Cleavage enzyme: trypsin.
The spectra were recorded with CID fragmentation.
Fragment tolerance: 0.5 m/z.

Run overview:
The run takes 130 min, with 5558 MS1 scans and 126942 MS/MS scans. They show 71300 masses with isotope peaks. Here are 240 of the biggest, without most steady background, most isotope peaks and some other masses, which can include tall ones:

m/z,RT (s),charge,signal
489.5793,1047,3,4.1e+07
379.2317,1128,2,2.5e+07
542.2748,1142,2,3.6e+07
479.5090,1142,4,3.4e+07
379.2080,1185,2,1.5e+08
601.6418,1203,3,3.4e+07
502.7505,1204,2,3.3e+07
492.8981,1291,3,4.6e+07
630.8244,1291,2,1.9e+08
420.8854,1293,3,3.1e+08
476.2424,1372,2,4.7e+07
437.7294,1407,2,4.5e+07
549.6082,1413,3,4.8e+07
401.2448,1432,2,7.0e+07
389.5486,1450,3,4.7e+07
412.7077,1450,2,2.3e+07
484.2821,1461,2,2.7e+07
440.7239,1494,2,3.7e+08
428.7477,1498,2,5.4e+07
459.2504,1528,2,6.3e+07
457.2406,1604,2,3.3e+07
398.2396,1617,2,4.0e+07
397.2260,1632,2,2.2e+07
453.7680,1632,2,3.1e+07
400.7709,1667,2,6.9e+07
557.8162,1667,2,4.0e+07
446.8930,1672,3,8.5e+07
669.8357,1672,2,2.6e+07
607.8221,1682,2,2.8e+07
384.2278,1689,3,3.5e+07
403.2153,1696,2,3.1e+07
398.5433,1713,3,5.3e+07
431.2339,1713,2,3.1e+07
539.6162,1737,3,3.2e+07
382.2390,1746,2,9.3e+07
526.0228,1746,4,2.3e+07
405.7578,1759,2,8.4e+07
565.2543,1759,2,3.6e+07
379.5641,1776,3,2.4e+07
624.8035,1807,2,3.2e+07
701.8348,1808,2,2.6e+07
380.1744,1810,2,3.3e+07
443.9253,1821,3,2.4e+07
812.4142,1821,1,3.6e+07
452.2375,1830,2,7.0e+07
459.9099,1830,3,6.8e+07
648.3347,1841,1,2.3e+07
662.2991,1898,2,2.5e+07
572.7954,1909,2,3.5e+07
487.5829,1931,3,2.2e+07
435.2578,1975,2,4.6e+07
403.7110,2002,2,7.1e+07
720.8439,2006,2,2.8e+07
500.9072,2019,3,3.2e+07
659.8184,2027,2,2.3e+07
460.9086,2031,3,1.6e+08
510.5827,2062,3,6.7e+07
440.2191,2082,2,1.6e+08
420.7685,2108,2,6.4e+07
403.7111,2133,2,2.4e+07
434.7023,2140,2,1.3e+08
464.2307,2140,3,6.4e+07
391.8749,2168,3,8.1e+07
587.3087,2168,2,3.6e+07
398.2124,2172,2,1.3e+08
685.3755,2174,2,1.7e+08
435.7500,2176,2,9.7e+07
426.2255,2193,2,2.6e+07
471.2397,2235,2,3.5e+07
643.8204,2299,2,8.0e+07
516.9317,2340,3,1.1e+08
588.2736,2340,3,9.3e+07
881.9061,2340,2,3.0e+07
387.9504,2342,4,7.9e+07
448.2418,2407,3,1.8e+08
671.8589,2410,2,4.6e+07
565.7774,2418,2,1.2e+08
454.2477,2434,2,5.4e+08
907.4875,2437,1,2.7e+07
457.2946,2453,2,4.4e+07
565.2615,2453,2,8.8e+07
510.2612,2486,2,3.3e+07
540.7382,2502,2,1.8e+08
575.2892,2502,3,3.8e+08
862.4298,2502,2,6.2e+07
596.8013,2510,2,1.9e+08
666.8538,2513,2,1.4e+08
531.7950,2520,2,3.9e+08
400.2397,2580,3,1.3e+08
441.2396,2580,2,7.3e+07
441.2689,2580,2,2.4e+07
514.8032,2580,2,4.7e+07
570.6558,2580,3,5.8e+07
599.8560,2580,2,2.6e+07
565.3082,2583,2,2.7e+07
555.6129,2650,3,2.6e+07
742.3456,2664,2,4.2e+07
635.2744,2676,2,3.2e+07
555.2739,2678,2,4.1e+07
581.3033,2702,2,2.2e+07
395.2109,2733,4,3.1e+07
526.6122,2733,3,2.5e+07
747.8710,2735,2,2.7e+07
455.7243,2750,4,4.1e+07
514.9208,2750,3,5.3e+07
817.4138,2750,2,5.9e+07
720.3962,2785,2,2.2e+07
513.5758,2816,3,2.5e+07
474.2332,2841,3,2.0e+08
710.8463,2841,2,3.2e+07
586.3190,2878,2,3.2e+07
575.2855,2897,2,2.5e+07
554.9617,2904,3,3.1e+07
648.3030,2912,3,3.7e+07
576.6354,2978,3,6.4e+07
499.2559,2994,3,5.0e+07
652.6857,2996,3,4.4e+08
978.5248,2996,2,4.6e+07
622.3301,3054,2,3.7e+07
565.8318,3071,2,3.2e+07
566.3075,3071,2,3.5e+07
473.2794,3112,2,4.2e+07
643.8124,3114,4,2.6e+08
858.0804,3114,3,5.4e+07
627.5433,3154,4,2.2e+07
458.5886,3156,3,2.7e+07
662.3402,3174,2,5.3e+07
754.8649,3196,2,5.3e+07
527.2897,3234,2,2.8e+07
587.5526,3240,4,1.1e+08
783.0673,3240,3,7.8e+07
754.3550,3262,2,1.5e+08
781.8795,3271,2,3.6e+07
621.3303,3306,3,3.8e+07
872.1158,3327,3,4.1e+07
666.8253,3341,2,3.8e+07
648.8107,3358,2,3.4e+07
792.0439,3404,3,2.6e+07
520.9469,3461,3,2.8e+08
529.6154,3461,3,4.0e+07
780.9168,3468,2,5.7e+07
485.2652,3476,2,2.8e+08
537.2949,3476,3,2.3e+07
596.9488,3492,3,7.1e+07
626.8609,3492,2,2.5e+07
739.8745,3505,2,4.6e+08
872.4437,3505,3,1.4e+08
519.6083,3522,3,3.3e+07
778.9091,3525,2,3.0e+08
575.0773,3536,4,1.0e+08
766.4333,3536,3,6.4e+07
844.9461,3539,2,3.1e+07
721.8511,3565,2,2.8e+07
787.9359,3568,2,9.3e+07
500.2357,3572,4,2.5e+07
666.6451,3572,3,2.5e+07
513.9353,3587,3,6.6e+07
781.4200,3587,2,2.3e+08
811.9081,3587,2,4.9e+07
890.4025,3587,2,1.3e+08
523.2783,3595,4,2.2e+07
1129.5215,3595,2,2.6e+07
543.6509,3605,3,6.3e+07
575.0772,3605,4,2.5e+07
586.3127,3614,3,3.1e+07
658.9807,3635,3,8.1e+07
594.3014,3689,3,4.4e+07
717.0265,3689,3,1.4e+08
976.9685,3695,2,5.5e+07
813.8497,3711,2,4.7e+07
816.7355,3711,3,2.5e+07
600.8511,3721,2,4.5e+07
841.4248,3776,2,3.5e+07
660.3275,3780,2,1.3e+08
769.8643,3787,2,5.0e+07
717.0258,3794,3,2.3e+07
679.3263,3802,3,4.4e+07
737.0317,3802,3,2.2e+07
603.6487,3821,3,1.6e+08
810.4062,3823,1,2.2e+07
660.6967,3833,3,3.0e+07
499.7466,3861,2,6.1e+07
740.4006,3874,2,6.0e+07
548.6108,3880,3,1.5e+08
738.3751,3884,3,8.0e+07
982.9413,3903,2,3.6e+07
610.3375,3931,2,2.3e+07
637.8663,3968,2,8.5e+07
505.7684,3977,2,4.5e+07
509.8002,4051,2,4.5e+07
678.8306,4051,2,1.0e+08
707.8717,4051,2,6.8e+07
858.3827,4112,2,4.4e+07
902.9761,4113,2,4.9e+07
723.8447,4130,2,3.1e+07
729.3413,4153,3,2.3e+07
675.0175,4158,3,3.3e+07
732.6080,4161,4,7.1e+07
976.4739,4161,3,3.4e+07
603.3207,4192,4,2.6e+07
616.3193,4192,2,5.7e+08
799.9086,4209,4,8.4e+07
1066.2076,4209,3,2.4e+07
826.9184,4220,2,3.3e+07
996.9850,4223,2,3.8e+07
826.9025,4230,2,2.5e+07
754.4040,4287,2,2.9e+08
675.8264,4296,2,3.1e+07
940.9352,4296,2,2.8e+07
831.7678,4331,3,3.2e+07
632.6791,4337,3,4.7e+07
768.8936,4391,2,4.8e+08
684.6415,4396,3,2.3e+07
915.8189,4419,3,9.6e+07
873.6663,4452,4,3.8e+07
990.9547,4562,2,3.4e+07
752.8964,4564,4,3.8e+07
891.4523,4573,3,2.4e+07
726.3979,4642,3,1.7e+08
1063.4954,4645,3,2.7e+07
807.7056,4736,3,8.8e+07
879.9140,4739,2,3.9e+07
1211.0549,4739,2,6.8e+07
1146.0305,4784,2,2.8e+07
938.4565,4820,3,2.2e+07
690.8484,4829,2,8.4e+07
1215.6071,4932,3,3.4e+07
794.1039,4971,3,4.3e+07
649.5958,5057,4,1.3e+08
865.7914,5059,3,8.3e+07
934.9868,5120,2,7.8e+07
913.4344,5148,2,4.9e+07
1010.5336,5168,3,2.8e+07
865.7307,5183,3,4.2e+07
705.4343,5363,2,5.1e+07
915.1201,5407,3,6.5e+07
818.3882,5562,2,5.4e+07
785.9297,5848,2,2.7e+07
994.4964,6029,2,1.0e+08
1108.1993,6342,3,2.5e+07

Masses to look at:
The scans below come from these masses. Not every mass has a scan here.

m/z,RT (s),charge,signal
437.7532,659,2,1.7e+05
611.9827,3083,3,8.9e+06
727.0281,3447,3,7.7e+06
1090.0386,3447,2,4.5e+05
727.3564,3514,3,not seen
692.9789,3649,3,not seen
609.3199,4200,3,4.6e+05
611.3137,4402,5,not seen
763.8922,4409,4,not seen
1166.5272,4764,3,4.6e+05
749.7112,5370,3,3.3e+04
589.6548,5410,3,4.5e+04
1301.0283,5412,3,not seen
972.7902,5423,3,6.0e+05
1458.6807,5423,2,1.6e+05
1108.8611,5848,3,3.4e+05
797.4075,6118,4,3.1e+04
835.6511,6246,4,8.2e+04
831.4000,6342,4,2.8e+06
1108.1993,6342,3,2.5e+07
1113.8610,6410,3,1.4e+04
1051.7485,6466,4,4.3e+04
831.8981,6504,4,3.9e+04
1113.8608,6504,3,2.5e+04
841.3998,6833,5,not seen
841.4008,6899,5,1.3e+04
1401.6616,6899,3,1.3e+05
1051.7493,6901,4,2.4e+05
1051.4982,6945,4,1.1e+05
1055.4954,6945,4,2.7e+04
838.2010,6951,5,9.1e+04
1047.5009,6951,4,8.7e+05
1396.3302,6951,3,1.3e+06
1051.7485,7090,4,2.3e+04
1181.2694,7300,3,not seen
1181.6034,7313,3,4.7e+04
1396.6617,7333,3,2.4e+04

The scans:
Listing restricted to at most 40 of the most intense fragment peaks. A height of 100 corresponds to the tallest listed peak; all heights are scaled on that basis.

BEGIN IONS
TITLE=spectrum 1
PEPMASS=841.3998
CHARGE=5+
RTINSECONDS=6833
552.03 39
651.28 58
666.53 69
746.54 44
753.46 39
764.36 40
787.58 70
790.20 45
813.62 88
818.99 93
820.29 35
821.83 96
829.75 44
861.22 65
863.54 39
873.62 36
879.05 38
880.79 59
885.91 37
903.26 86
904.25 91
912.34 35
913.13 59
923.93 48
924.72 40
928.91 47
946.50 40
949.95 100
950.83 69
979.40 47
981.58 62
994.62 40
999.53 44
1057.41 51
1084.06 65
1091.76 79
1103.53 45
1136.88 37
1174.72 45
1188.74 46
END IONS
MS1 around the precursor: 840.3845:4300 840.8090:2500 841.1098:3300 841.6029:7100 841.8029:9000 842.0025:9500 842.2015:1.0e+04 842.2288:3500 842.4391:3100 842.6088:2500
Peak labels: 651.28 y5+, 1057.41 b19++, 1103.53 y19++, 999.53 b18++, 764.36 y6+, 552.03 y4+
Top candidate: MLGQTPTKEELDAIIEEVDEDGSGTIDFEEFLVMM[+15.9949]VR
Estimated probability: 50%
Also possible: MLGQTPTKEELDAIIEEVDEDGSGTIDFEEFLVM[+15.9949]MVR (40%)
Same sequence; the site is what is uncertain.

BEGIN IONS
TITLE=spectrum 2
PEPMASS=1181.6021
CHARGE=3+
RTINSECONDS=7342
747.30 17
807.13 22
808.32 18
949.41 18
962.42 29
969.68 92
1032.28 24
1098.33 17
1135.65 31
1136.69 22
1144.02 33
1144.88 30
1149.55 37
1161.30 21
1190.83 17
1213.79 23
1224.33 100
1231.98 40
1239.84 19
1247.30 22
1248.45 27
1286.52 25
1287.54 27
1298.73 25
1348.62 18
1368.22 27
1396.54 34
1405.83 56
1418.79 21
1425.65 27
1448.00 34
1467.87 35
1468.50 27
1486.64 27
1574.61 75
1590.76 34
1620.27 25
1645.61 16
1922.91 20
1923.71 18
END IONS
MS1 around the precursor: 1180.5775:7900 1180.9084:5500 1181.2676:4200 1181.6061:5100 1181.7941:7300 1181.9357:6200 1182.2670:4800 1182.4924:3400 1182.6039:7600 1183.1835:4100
Peak labels: none made
Top candidate: unassigned

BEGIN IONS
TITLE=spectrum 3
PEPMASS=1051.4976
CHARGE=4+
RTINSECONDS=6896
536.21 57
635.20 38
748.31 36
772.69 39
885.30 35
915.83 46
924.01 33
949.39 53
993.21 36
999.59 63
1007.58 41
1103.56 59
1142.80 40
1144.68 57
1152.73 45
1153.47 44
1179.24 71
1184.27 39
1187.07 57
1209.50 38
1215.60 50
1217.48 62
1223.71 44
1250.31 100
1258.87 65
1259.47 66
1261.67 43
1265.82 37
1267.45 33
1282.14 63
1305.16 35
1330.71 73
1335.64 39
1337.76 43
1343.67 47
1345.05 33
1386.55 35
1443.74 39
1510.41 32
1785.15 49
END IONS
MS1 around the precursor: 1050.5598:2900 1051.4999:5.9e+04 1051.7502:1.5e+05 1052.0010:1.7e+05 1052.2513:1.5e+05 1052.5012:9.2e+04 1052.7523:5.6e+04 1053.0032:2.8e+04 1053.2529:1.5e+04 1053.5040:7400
Peak labels: 1330.71 y23++, 1259.47 b23++, 536.21 y4+, 1187.07 b21++, 1215.60 b22++, 1785.15 b32++, 1153.47 y9+, 1007.58 b18++, 772.69 b14++, 635.20 y5+, 1209.50 y21++, 748.31 y6+
Top candidate: M[+15.9949]LGQTPTKEELDAIIEEVDEDGSGTIDFEEFLVMMVR
Estimated probability: 85%

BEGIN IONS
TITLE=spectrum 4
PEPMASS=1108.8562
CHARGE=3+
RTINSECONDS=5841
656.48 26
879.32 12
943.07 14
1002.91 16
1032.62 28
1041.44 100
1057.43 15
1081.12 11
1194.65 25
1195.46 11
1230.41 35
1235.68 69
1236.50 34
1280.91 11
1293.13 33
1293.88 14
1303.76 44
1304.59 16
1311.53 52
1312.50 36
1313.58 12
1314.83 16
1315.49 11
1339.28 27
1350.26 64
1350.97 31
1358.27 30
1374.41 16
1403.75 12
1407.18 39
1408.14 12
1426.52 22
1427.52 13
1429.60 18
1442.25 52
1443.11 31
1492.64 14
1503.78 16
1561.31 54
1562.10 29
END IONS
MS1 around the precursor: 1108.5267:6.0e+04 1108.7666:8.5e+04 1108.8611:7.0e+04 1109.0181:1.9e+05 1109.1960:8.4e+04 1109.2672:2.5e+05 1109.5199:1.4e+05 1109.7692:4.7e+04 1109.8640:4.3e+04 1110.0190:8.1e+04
Peak labels: 1235.68 y20++, 1561.31 b26++, 1442.25 b24++, 1407.18 y23++, 1293.13 y21++, 1350.97 y22++, 1194.65 b11-H2O+, 1057.43 y17++, 1492.64 b25++ or y25++, 943.07 y15++, 1195.46 b11-H2O+ 13C
Top candidate: VEIVAIN[+0.9840]DPFIDLN[+0.9840]YMVYMFQYDSTHGK
Estimated probability: 50%
Also possible: VEIVAIN[+0.9840]DPFIDLNYMVYMFQ[+0.9840]YDSTHGK (20%); VEIVAINDPFIDLN[+0.9840]YMVYMFQ[+0.9840]YDSTHGK (5%); VEIVAINDPFIDLN[+0.9840]YMVYMFQYDSTHGK picked at isotope +1 (5%)

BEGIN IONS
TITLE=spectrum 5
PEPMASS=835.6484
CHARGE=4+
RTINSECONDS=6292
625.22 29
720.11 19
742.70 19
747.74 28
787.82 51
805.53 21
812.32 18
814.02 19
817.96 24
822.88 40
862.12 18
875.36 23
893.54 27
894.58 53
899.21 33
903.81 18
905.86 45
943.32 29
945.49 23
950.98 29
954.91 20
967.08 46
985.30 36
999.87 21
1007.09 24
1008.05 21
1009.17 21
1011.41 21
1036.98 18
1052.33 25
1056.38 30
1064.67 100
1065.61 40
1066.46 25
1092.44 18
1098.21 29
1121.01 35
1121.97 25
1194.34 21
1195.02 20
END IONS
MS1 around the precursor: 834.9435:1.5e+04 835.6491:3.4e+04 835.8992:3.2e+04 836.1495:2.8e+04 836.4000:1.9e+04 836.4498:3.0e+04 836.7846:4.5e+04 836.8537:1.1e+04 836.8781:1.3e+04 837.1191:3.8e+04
Peak labels: 1064.67 y17++, 967.08 y24+++, 1121.01 y18++, 625.22 b6+, 943.32 y23+++, 893.54 y14++, 1007.09 y16++, 1195.02 y19++
Top candidate: VEIVAINDPFIDLNYMVYM[+15.9949]FQYDSTHGK picked at isotope +1
Estimated probability: 60%
Also possible: VEIVAINDPFIDLN[+0.9840]YM[+15.9949]VYMFQYDSTHGK (5%); VEIVAINDPFIDLN[+0.9840]YMVYM[+15.9949]FQYDSTHGK (5%); VEIVAINDPFIDLNYMVYM[+15.9949]FQ[+0.9840]YDSTHGK (5%)

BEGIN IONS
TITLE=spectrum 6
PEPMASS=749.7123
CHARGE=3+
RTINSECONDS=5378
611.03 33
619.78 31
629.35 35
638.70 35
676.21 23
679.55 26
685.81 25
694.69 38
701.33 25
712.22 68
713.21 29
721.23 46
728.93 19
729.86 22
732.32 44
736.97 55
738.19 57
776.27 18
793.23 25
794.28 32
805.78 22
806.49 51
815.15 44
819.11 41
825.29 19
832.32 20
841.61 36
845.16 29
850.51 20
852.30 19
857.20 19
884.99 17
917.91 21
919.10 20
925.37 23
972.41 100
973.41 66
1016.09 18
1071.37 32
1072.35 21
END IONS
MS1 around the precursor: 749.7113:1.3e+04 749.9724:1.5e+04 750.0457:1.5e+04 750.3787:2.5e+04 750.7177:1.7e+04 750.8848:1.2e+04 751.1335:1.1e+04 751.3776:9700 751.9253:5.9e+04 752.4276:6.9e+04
Peak labels: 972.41 y8+, 712.22 y6+, 973.41 y8+ 13C, 819.11 b15++, 638.70 b12++, 611.03 y5+, 1071.37 y9+, 713.21 y6+ 13C, 701.33 b7+, 1072.35 y9+ 13C, 825.29 y7+
Top candidate: MKEASGPINFTVFLTMFGEK
Estimated probability: 90%

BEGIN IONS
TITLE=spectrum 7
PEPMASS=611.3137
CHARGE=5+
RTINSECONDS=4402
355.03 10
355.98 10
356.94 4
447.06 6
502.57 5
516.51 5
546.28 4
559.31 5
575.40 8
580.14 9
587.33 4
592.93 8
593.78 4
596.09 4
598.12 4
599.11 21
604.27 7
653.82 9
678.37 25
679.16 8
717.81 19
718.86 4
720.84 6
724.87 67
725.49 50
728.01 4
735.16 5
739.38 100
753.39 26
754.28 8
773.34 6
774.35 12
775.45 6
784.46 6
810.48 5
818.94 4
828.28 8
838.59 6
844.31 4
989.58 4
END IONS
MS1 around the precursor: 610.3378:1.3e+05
Peak labels: 753.39 b13++ or y20+++, 717.81 y13++, 774.35 y14++, 653.82 y11++ or b18-H2O+++, 838.59 b15++
Top candidate: VGWARPELRPDVELGADDLAYVFNGHR
Estimated probability: 90%

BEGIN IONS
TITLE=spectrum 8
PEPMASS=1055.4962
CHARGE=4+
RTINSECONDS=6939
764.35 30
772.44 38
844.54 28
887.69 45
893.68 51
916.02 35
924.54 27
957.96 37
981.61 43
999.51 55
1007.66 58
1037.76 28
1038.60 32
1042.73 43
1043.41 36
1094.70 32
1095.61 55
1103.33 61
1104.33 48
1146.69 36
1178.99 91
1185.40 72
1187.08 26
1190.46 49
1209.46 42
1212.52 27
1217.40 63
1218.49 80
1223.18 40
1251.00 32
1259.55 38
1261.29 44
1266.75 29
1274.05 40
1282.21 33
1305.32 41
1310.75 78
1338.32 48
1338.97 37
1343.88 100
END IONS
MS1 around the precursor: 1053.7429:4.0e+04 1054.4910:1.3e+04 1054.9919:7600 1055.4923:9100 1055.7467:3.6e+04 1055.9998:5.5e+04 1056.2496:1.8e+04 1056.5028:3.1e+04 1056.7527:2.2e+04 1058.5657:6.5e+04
Peak labels: 1217.40 y21++, 1007.66 b18++, 1338.32 b25++, 1259.55 b23++, 772.44 b14++, 1338.97 y23++, 1282.21 y22++, 764.35 y6+, 1187.08 b21++
Top candidate: M[+15.9949]LGQTPTKEELDAIIEEVDEDGSGTIDFEEFLVM[+15.9949]MVR
Estimated probability: 40%
Also possible: M[+15.9949]LGQTPTKEELDAIIEEVDEDGSGTIDFEEFLVMM[+15.9949]VR (35%); MLGQTPTKEELDAIIEEVDEDGSGTIDFEEFLVM[+15.9949]M[+15.9949]VR (15%)
Same sequence; the site is what is uncertain.

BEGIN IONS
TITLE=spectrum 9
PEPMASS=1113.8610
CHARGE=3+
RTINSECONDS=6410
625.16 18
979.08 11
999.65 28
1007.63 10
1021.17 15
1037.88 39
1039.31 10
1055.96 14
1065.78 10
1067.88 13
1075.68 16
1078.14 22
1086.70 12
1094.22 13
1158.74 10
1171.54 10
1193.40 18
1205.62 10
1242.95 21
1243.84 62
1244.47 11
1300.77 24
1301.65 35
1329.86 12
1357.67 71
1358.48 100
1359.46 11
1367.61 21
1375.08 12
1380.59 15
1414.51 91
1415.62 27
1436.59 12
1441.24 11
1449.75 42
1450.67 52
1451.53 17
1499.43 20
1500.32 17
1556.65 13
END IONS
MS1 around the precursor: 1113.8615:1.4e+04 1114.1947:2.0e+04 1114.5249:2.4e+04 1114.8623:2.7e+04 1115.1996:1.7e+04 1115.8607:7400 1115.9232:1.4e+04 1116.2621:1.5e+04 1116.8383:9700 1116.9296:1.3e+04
Peak labels: 1414.51 y23++, 1357.67 y22++, 1449.75 y24++, 1037.88 y26+++, 1300.77 y21++, 1242.95 y20++, 1499.43 y25++
Top candidate: VEIVAINDPFIDLNYMVYM[+15.9949]FQYDSTHGK picked at isotope +1
Estimated probability: 25%
Also possible: VEIVAINDPFIDLN[+0.9840]YMVYM[+15.9949]FQYDSTHGK (10%); VEIVAIN[+0.9840]DPFIDLNYM[+15.9949]VYMFQYDSTHGK (5%); VEIVAINDPFIDLNYMVYM[+15.9949]FQ[+0.9840]YDSTHGK (5%)

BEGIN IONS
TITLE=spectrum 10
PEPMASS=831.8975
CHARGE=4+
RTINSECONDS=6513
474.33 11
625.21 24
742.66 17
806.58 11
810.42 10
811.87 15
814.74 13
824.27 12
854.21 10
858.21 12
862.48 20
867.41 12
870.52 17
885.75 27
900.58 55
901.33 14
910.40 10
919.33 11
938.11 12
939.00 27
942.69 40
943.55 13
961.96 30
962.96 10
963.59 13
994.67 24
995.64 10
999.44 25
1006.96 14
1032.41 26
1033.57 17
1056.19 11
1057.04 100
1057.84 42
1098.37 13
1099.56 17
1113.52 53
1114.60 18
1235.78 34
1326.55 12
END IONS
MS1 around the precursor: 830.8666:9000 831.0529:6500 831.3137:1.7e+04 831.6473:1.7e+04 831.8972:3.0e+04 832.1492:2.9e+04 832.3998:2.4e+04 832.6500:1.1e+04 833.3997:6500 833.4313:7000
Peak labels: 1057.04 y17++, 900.58 y22+++, 1113.52 y18++, 942.69 y15++, 1235.78 y20++, 961.96 y24+++, 885.75 y14++, 999.44 y16++, 625.21 b6+, 862.48 y21+++, 1326.55 b12+, 824.27 y20+++, 1056.19 b18++
Top candidate: VEIVAINDPFIDLN[+0.9840]YMVYMFQYDSTHGK picked at isotope +1
Estimated probability: 70%
Also possible: VEIVAINDPFIDLNYMVYMFQ[+0.9840]YDSTHGK picked at isotope +1 (20%)

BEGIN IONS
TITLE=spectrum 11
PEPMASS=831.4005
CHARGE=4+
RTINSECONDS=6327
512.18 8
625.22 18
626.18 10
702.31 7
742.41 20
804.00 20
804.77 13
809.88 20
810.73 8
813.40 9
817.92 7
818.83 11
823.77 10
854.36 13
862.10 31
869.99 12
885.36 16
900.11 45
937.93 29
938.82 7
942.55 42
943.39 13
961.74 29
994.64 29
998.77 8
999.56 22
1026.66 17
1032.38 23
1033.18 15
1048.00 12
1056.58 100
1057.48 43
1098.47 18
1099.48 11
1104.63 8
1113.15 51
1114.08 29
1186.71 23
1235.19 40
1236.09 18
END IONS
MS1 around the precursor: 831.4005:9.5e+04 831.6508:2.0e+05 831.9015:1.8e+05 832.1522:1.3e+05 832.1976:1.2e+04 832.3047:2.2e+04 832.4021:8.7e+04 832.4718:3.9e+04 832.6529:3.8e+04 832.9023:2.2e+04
Peak labels: 1056.58 y17++, 1113.15 y18++, 900.11 y22+++, 942.55 y15++, 1235.19 y20++, 862.10 y21+++, 937.93 y23+++, 961.74 y24+++, 994.64 y25+++, 1186.71 y19++, 1032.38 y26+++, 742.41 y18+++, 804.00 y13++, 1098.47 b10+, 625.22 b6+, 885.36 y14++, 854.36 b8+, 1099.48 b10+ 13C, 823.77 y20+++, 512.18 b5+, 998.77 y16++
Top candidate: VEIVAINDPFIDLNYMVYMFQYDSTHGK
Estimated probability: 99%

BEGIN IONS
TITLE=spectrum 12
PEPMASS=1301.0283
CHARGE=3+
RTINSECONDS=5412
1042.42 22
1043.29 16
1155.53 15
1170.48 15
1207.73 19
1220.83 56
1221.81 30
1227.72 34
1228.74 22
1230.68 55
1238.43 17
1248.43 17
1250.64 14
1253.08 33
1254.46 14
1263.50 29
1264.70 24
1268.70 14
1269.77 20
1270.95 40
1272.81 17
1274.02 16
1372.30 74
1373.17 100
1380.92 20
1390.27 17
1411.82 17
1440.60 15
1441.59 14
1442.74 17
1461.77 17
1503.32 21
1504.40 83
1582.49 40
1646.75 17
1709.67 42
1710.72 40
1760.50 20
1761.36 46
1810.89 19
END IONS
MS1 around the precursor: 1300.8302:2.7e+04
Peak labels: 1373.17 b29++, 1504.40 y30++, 1220.83 y24++, 1230.68 b27++, 1761.36 y36++, 1582.49 y32++, 1263.50 y39+++, 1810.89 y37++, 1411.82 y28++, 1461.77 b16+, 1646.75 y33++, 1155.53 y35+++
Top candidate: LPAVGGNEGVGQVIAVGSSVSALKPGDWVIPAN[+0.9840]AGLGTWR
Estimated probability: 45%
Also possible: LPAVGGNEGVGQVIAVGSSVSALKPGDWVIPANAGLGTWR picked at isotope +1 (15%)
Either deamidation, or the instrument picked a heavier isotope.

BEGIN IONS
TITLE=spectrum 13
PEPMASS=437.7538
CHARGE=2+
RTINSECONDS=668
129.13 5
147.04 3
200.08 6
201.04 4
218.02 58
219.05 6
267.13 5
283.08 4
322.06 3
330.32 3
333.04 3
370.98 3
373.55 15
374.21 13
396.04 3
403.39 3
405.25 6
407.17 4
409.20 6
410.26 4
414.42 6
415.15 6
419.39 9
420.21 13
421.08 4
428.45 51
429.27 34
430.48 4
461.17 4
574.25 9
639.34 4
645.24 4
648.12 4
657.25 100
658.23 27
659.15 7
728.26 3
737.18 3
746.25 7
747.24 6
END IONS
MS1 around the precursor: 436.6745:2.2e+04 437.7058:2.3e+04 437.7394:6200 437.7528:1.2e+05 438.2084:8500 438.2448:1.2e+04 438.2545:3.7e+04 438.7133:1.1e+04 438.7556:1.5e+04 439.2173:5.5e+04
Peak labels: 657.25 b7+, 218.02 y2+, 428.45 p-H2O++, 658.23 b7+ 13C, 373.55 y7++, 574.25 y5+, 746.25 y7+, 200.08 y2-H2O+, 409.20 y8++, 645.24 y6+, 639.34 b7-H2O+, 283.08 b4-H2O+, 461.17 y4+, 147.04 y1+, 396.04 b5-H2O+, 333.04 y3+
Top candidate: GATAIKDAK
Estimated probability: 99%

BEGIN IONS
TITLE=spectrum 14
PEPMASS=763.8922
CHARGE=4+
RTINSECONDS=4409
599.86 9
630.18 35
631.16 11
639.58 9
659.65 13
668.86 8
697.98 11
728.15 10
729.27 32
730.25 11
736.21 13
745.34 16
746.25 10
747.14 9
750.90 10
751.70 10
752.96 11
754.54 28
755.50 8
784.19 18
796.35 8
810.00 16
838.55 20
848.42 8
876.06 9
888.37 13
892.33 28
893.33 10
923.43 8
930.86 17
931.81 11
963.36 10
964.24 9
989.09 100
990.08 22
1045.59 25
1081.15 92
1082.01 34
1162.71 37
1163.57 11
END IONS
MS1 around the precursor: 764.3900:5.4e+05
Peak labels: 989.09 b18++, 1081.15 b20++, 1162.71 b21++ or b10+, 630.18 y5+, 729.27 y6+, 892.33 y7+, 1045.59 b19++, 838.55 b15++, 810.00 b14++, 888.37 y16++, 730.25 y6+ 13C, 631.16 y5+ 13C, 963.36 y8+, 893.33 y7+ 13C, 796.35 b7+
Top candidate: VGWARPELRPDVELGADDLAYVFNGHR
Estimated probability: 90%

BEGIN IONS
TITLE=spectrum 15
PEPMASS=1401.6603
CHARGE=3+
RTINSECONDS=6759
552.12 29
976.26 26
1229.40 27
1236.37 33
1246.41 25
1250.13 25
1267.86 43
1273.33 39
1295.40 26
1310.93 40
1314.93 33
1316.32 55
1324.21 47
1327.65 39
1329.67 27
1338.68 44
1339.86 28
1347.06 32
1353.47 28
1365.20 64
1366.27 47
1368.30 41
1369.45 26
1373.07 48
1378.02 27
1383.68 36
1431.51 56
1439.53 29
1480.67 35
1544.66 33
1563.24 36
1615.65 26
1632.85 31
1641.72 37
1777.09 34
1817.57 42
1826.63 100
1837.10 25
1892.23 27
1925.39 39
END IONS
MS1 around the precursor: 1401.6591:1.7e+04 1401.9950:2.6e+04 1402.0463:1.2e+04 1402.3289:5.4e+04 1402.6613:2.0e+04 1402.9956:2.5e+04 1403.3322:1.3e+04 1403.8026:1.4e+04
Peak labels: 1826.63 b33++, 1431.51 y11+, 1316.32 y10+, 1338.68 y23++, 1777.09 b32++, 1544.66 y12+, 552.12 y4+, 1329.67 y23-H2O++ or b25++, 1378.02 b26-NH3++ or b26-H2O++, 1892.23 b34++, 1295.40 y34-H2O+++, 1837.10 y32++
Top candidate: MLGQTPTKEELDAIIEEVDEDGSGTIDFEEFLVMM[+15.9949]VR
Estimated probability: 40%
Also possible: MLGQTPTKEELDAIIEEVDEDGSGTIDFEEFLVM[+15.9949]MVR (20%)
Same sequence; the site is what is uncertain.

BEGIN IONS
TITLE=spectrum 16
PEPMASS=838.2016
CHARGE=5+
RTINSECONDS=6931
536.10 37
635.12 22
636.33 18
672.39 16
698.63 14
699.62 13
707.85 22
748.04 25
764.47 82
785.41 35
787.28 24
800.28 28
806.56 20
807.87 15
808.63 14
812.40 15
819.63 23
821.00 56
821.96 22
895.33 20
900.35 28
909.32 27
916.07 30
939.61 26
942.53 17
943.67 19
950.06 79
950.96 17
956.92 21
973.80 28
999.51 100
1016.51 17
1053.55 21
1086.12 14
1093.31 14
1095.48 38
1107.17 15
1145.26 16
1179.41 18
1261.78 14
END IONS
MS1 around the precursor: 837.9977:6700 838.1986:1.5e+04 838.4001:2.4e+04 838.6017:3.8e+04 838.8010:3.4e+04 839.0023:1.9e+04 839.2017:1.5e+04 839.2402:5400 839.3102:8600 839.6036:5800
Against scan 3, the neutral mass is about 15.99 Da lighter. Recurring here: scan 3's y4+ and y5+. Shifted by that mass, divided by the ion's charge: that scan's b14++ to 764.47, b18++ to 999.51, b21++ to 1179.41.
Peak labels: 999.51 b18++, 764.47 b14++, 950.06 b17++, 821.00 b15++, 1095.48 y19++, 536.10 y4+, 916.07 y16++, 707.85 b13++, 635.12 y5+, 895.33 y7+, 1179.41 b21++, 672.39 b12++, 1145.26 y20++
Top candidate: MLGQTPTKEELDAIIEEVDEDGSGTIDFEEFLVMMVR
Estimated probability: 90%

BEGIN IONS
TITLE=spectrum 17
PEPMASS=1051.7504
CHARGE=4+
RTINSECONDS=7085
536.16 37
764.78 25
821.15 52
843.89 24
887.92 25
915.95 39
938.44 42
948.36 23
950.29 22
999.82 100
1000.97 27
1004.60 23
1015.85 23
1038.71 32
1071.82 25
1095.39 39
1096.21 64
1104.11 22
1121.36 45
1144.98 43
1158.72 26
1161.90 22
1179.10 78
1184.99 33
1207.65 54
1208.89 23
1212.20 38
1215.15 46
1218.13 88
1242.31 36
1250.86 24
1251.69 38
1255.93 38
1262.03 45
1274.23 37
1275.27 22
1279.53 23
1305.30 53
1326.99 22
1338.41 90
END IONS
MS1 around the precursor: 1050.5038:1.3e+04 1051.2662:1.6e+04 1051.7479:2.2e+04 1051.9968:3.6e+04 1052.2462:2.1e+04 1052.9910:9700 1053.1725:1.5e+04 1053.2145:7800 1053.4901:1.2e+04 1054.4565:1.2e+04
Peak labels: none made
Top candidate: none found

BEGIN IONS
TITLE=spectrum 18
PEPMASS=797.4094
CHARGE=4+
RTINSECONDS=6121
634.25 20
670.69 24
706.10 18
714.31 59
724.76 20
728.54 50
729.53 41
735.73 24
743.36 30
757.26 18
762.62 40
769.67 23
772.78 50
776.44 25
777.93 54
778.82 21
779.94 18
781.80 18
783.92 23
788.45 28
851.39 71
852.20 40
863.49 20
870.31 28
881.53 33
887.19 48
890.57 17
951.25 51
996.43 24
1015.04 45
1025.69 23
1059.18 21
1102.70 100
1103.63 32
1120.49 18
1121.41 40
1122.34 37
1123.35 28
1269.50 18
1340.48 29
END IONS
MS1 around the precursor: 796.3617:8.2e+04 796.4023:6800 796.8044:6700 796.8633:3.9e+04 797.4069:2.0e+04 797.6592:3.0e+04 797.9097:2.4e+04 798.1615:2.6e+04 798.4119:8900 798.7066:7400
Peak labels: 1102.70 y19++, 851.39 y14++, 777.93 y13++, 951.25 y16++, 728.54 y12++, 887.19 y15++, 881.53 y7+, 743.36 b14++, 870.31 b8+, 996.43 y26+++, 735.73 y19+++, 1059.18 y18++, 863.49 y7-H2O+, 757.26 b7+, 1269.50 y10+
Top candidate: LSSVIQELLSSEQAFVGELQFLESHHMK
Estimated probability: 90%

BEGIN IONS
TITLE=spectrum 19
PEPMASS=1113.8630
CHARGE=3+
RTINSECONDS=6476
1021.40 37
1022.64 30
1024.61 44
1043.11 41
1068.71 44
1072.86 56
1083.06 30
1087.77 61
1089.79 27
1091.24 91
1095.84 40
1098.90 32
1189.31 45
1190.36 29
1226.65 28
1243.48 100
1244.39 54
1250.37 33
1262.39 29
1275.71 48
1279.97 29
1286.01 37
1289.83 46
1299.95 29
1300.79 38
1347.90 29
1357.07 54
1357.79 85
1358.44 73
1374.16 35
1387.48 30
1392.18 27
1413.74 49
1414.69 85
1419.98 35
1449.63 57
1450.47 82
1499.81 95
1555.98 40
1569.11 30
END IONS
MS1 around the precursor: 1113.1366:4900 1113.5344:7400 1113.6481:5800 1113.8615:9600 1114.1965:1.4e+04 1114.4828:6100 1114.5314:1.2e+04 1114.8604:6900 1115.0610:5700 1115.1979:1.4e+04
Peak labels: 1243.48 y20++, 1357.79 y22++, 1449.63 y24++ or b24++, 1555.98 y26++, 1300.79 y21++, 1347.90 b22++
Top candidate: VEIVAINDPFIDLNYM[+15.9949]VYMFQYDSTHGK picked at isotope +1
Estimated probability: 75%

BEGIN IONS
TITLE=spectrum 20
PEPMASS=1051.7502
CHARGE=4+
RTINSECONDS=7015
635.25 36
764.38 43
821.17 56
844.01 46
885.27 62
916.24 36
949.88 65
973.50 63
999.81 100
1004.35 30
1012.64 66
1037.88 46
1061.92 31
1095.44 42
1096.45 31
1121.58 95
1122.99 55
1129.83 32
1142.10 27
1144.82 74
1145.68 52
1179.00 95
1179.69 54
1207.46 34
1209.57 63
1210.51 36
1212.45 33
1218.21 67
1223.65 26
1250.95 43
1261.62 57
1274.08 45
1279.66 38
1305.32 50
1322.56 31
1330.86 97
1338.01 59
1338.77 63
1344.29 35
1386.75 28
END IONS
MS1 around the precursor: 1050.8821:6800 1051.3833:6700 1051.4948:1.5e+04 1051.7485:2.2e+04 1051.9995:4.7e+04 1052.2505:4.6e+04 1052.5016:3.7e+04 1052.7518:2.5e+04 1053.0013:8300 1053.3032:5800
Peak labels: none made
Top candidate: no peptide assigned

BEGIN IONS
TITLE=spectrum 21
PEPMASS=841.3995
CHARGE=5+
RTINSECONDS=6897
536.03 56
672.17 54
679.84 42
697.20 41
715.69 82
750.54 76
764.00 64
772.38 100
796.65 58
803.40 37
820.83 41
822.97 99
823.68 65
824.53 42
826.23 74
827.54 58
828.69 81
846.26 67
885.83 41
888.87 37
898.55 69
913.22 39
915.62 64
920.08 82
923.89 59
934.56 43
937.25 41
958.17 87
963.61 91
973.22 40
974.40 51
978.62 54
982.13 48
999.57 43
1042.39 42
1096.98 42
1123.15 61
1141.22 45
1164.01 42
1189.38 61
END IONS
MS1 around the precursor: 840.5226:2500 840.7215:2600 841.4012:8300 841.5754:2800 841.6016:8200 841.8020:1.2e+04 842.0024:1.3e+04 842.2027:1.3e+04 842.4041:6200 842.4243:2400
Peak labels: 958.17 b17++, 536.03 y4+
Top candidate: M[+15.9949]LGQTPTKEELDAIIEEVDEDGSGTIDFEEFLVMMVR
Estimated probability: 30%
Also possible: MLGQTPTKEELDAIIEEVDEDGSGTIDFEEFLVM[+15.9949]MVR (15%); MLGQTPTKEELDAIIEEVDEDGSGTIDFEEFLVMM[+15.9949]VR (15%)
Same sequence; the site is what is uncertain.

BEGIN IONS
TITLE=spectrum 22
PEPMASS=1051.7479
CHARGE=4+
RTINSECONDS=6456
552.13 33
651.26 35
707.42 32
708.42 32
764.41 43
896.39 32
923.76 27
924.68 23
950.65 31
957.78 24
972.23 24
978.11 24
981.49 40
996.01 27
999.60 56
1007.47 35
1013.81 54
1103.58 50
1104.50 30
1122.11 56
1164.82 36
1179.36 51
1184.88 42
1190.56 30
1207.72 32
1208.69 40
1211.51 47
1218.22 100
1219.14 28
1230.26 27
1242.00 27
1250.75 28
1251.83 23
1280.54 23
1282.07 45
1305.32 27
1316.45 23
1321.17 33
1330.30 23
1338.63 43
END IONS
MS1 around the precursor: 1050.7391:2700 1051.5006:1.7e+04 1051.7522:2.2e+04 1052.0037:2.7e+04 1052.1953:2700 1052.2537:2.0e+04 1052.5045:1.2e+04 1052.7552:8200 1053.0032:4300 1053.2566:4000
Peak labels: 999.60 b18++, 1179.36 b21++, 1103.58 y19++, 1282.07 y22++, 1338.63 y23++, 764.41 y6+, 981.49 y17++, 651.26 y5+, 552.13 y4+, 1207.72 b22++, 923.76 y16++, 1242.00 b23-H2O++, 1316.45 y10+, 1330.30 b25++
Top candidate: MLGQTPTKEELDAIIEEVDEDGSGTIDFEEFLVM[+15.9949]MVR picked at isotope +1
Estimated probability: 80%

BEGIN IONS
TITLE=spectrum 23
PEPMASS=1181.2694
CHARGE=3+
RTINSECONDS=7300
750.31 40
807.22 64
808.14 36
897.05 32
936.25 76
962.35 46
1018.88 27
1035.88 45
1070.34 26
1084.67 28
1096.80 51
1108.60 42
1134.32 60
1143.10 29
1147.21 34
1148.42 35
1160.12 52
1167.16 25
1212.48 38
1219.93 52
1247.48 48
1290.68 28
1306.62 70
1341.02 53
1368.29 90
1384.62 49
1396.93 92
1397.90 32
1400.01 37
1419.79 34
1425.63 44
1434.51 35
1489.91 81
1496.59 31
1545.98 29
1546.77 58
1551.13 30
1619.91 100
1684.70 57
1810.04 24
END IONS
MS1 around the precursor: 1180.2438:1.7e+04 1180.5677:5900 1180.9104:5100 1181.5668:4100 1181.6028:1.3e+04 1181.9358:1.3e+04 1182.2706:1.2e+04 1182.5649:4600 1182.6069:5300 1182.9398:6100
Peak labels: 1619.91 b28++, 1396.93 b24++, 1368.29 b23++, 1489.91 b26++, 936.25 y8+, 807.22 y7+, 1546.77 b27++, 1684.70 b29++, 1247.48 b21++, 962.35 b17++, 1035.88 b18++, 1425.63 b25++, 750.31 y6+, 1212.48 y10+, 808.14 y7+ 13C, 1143.10 y29+++, 1810.04 b16+
Top candidate: NLIQLYAAIETSHEIILFMEYIEGGELFER
Estimated probability: 90%

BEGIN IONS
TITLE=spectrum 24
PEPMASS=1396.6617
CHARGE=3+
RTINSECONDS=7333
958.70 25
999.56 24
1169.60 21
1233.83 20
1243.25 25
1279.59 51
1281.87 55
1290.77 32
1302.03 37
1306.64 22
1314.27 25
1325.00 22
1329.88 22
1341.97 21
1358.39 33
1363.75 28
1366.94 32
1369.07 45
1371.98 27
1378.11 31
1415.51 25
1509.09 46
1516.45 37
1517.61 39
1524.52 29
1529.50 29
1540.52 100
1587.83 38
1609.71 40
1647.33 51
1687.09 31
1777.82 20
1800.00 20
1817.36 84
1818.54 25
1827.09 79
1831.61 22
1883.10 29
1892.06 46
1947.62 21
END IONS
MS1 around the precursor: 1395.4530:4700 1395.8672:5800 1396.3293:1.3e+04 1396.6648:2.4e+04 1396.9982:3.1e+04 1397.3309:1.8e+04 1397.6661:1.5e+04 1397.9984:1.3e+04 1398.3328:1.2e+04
Peak labels: 1817.36 b33-H2O++, 1279.59 b24++, 1892.06 b34++, 1517.61 b28++, 1687.09 y14+, 1883.10 b34-H2O++, 1415.51 y11+, 999.56 b18++
Top candidate: MLGQTPTKEELDAIIEEVDEDGSGTIDFEEFLVMMVR picked at isotope +1
Estimated probability: 45%
Also possible: MLGQ[+0.9840]TPTKEELDAIIEEVDEDGSGTIDFEEFLVMMVR (5%)
Either deamidation, or the instrument picked a heavier isotope.

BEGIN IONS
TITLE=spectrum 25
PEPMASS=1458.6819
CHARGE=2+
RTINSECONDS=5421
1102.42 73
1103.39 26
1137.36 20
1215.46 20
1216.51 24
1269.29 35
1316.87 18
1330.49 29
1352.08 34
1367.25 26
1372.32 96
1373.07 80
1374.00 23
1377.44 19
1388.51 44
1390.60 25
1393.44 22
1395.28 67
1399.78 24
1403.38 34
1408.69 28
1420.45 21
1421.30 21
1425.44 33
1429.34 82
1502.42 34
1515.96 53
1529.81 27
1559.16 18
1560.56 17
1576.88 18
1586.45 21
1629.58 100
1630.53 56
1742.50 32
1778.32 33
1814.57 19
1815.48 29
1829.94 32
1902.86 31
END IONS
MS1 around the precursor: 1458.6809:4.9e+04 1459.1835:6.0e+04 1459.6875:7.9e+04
Peak labels: 1629.58 y15+, 1102.42 y10+, 1630.53 y15+ 13C, 1269.29 b13-H2O+, 1742.50 y16+, 1902.86 y17+, 1330.49 y12+, 1103.39 y10+ 13C, 1586.45 b16+, 1137.36 y22++, 1215.46 y11+, 1814.57 b18+
Top candidate: GLEDLDGGLGSC[+57.0215]LPSDDLPFLEEPASGR
Estimated probability: 90%

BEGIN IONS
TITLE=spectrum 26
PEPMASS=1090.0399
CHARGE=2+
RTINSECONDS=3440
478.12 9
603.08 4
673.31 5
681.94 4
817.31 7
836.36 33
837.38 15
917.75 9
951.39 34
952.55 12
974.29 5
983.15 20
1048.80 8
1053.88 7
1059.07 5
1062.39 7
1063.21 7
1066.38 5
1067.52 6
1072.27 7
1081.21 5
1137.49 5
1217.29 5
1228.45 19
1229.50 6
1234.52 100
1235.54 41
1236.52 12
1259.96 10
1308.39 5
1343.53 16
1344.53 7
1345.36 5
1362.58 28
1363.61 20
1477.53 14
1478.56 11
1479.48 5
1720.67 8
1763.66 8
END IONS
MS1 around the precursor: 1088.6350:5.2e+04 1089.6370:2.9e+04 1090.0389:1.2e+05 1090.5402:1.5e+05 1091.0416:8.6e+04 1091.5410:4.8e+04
Peak labels: 1234.52 y11+, 1235.54 y11+ 13C, 951.39 y8+, 836.36 y7+, 1362.58 y12+, 1363.61 y12+ 13C, 983.15 y17++, 1228.45 b11+, 1343.53 b12+, 837.38 y7+ 13C, 1477.53 y13+, 952.55 y8+ 13C, 1478.56 y13+ 13C, 917.75 y16++, 1720.67 y15+, 1763.66 b16+, 817.31 b7+, 1229.50 b11+ 13C, 673.31 y6+, 1137.49 y10+, 1066.38 y9+, 681.94 y12++
Top candidate: TLMLNEDKPADDYSAVLQR
Estimated probability: 99%

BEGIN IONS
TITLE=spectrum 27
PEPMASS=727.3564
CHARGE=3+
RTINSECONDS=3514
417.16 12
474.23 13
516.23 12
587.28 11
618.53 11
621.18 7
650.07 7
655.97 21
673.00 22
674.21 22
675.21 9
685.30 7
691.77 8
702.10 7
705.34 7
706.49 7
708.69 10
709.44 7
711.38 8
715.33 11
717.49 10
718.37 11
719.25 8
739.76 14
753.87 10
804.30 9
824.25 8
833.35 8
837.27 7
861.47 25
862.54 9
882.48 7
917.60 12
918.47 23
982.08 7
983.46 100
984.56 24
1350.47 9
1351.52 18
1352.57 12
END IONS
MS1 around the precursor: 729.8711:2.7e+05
Peak labels: 983.46 y17++, 861.47 y15++, 655.97 y17+++, 739.76 y13++, 417.16 y3+, 516.23 y4+, 587.28 y5+, 618.53 y11++, 753.87 b13++, 804.30 y14++, 833.35 b15++, 837.27 y7+, 882.48 b16++, 702.10 b6+, 685.30 b6-NH3+
Top candidate: TLMLNEDKPADDYSAVLQ[+0.9840]R
Estimated probability: 95%

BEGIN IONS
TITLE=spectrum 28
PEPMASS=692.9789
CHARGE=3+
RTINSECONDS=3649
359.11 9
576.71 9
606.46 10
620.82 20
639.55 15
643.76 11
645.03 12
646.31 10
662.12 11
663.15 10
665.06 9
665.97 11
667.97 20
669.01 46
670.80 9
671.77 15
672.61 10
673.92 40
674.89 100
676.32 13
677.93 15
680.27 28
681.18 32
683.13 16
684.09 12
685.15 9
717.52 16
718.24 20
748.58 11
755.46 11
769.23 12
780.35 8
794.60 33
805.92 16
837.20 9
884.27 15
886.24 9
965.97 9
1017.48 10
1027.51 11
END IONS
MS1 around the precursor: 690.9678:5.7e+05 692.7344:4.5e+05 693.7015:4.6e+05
Peak labels: 718.24 b6-H2O+, 620.82 y10++, 671.77 y11++, 965.97 b16++, 837.20 b7+
Top candidate: TC[+57.0215]LSNC[+57.0215]TASQFRC[+57.0215]KTDK
Estimated probability: 40%

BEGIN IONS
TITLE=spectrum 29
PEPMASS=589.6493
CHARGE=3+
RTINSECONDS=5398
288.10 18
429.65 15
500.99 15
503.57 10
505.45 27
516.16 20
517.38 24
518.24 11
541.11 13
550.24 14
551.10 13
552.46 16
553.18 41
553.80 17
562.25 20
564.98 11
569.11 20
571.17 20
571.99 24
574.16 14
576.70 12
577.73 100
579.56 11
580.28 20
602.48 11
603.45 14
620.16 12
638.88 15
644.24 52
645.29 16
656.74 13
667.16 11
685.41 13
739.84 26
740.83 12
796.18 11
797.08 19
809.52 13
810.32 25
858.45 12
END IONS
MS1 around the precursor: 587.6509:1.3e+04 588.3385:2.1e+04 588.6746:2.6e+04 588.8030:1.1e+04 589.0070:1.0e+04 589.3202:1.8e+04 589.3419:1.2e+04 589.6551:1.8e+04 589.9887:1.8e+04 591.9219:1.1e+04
Peak labels: 644.24 y5+, 553.18 b10-H2O++, 562.25 b10++, 516.16 y4+, 569.11 b4+, 797.08 b14++, 288.10 y2+, 645.29 y5+ 13C, 429.65 y7++, 500.99 y9++, 550.24 y10++, 858.45 y7+
Top candidate: Q[+0.9840]EYFVVAATLQDIIR
Estimated probability: 85%
Also possible: QEYFVVAATLQDIIR picked at isotope +1 (10%)
Either deamidation, or the instrument picked a heavier isotope.

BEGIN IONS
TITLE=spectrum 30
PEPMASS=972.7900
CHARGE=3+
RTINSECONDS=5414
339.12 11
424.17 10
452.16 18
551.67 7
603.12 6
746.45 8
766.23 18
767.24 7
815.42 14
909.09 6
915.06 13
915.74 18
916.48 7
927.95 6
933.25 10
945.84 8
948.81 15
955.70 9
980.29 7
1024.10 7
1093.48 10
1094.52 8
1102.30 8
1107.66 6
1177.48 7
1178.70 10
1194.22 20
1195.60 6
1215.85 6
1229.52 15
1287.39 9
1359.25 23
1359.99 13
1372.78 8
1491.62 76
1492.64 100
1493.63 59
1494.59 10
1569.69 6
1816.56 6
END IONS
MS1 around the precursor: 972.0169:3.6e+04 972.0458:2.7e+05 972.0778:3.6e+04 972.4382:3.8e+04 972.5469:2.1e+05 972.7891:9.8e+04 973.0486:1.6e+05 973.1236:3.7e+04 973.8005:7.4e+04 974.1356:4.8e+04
Peak labels: 815.42 y15++, 1287.39 b13+, 1102.30 y10+, 1024.10 y19++, 551.67 y10++
Top candidate: GLEDLDGGLGSC[+57.0215]LPSDDLPFLEEPASGR
Estimated probability: 60%

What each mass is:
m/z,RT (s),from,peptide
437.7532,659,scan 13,GATAIKDAK
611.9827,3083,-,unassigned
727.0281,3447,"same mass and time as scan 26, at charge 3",TLMLNEDKPADDYSAVLQR
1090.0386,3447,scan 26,TLMLNEDKPADDYSAVLQR
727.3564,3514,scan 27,TLMLNEDKPADDYSAVLQ[+0.9840]R
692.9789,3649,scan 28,TC[+57.0215]LSNC[+57.0215]TASQFRC[+57.0215]KTDK (only a guess)
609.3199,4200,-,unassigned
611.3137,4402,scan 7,VGWARPELRPDVELGADDLAYVFNGHR
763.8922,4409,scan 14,VGWARPELRPDVELGADDLAYVFNGHR
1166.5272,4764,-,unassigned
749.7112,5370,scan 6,MKEASGPINFTVFLTMFGEK
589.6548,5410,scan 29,Q[+0.9840]EYFVVAATLQDIIR
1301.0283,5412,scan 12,LPAVGGNEGVGQVIAVGSSVSALKPGDWVIPAN[+0.9840]AGLGTWR (only a guess)
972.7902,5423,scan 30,GLEDLDGGLGSC[+57.0215]LPSDDLPFLEEPASGR (uncertain)
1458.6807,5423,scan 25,GLEDLDGGLGSC[+57.0215]LPSDDLPFLEEPASGR
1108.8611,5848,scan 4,VEIVAIN[+0.9840]DPFIDLN[+0.9840]YMVYMFQYDSTHGK (only a guess)
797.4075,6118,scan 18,LSSVIQELLSSEQAFVGELQFLESHHMK
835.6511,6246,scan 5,VEIVAINDPFIDLNYMVYM[+15.9949]FQYDSTHGK picked at isotope +1 (uncertain)
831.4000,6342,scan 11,VEIVAINDPFIDLNYMVYMFQYDSTHGK
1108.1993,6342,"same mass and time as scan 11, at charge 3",VEIVAINDPFIDLNYMVYMFQYDSTHGK
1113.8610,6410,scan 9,VEIVAINDPFIDLNYMVYM[+15.9949]FQYDSTHGK picked at isotope +1 (only a guess)
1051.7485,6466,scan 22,MLGQTPTKEELDAIIEEVDEDGSGTIDFEEFLVM[+15.9949]MVR picked at isotope +1 (uncertain)
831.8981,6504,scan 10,VEIVAINDPFIDLN[+0.9840]YMVYMFQYDSTHGK picked at isotope +1 (uncertain)
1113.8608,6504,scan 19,VEIVAINDPFIDLNYM[+15.9949]VYMFQYDSTHGK picked at isotope +1 (uncertain)
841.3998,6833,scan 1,MLGQTPTKEELDAIIEEVDEDGSGTIDFEEFLVMM[+15.9949]VR (site uncertain)
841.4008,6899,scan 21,M[+15.9949]LGQTPTKEELDAIIEEVDEDGSGTIDFEEFLVMMVR (only a guess)
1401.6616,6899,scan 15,MLGQTPTKEELDAIIEEVDEDGSGTIDFEEFLVMM[+15.9949]VR (only a guess)
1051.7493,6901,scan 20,unassigned
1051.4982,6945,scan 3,M[+15.9949]LGQTPTKEELDAIIEEVDEDGSGTIDFEEFLVMMVR
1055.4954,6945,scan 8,M[+15.9949]LGQTPTKEELDAIIEEVDEDGSGTIDFEEFLVM[+15.9949]MVR (site uncertain)
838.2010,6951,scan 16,MLGQTPTKEELDAIIEEVDEDGSGTIDFEEFLVMMVR
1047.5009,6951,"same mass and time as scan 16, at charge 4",MLGQTPTKEELDAIIEEVDEDGSGTIDFEEFLVMMVR
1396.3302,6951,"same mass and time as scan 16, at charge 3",MLGQTPTKEELDAIIEEVDEDGSGTIDFEEFLVMMVR
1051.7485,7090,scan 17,unassigned
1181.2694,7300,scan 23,NLIQLYAAIETSHEIILFMEYIEGGELFER
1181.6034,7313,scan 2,unassigned
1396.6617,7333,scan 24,MLGQTPTKEELDAIIEEVDEDGSGTIDFEEFLVMMVR picked at isotope +1 (only a guess)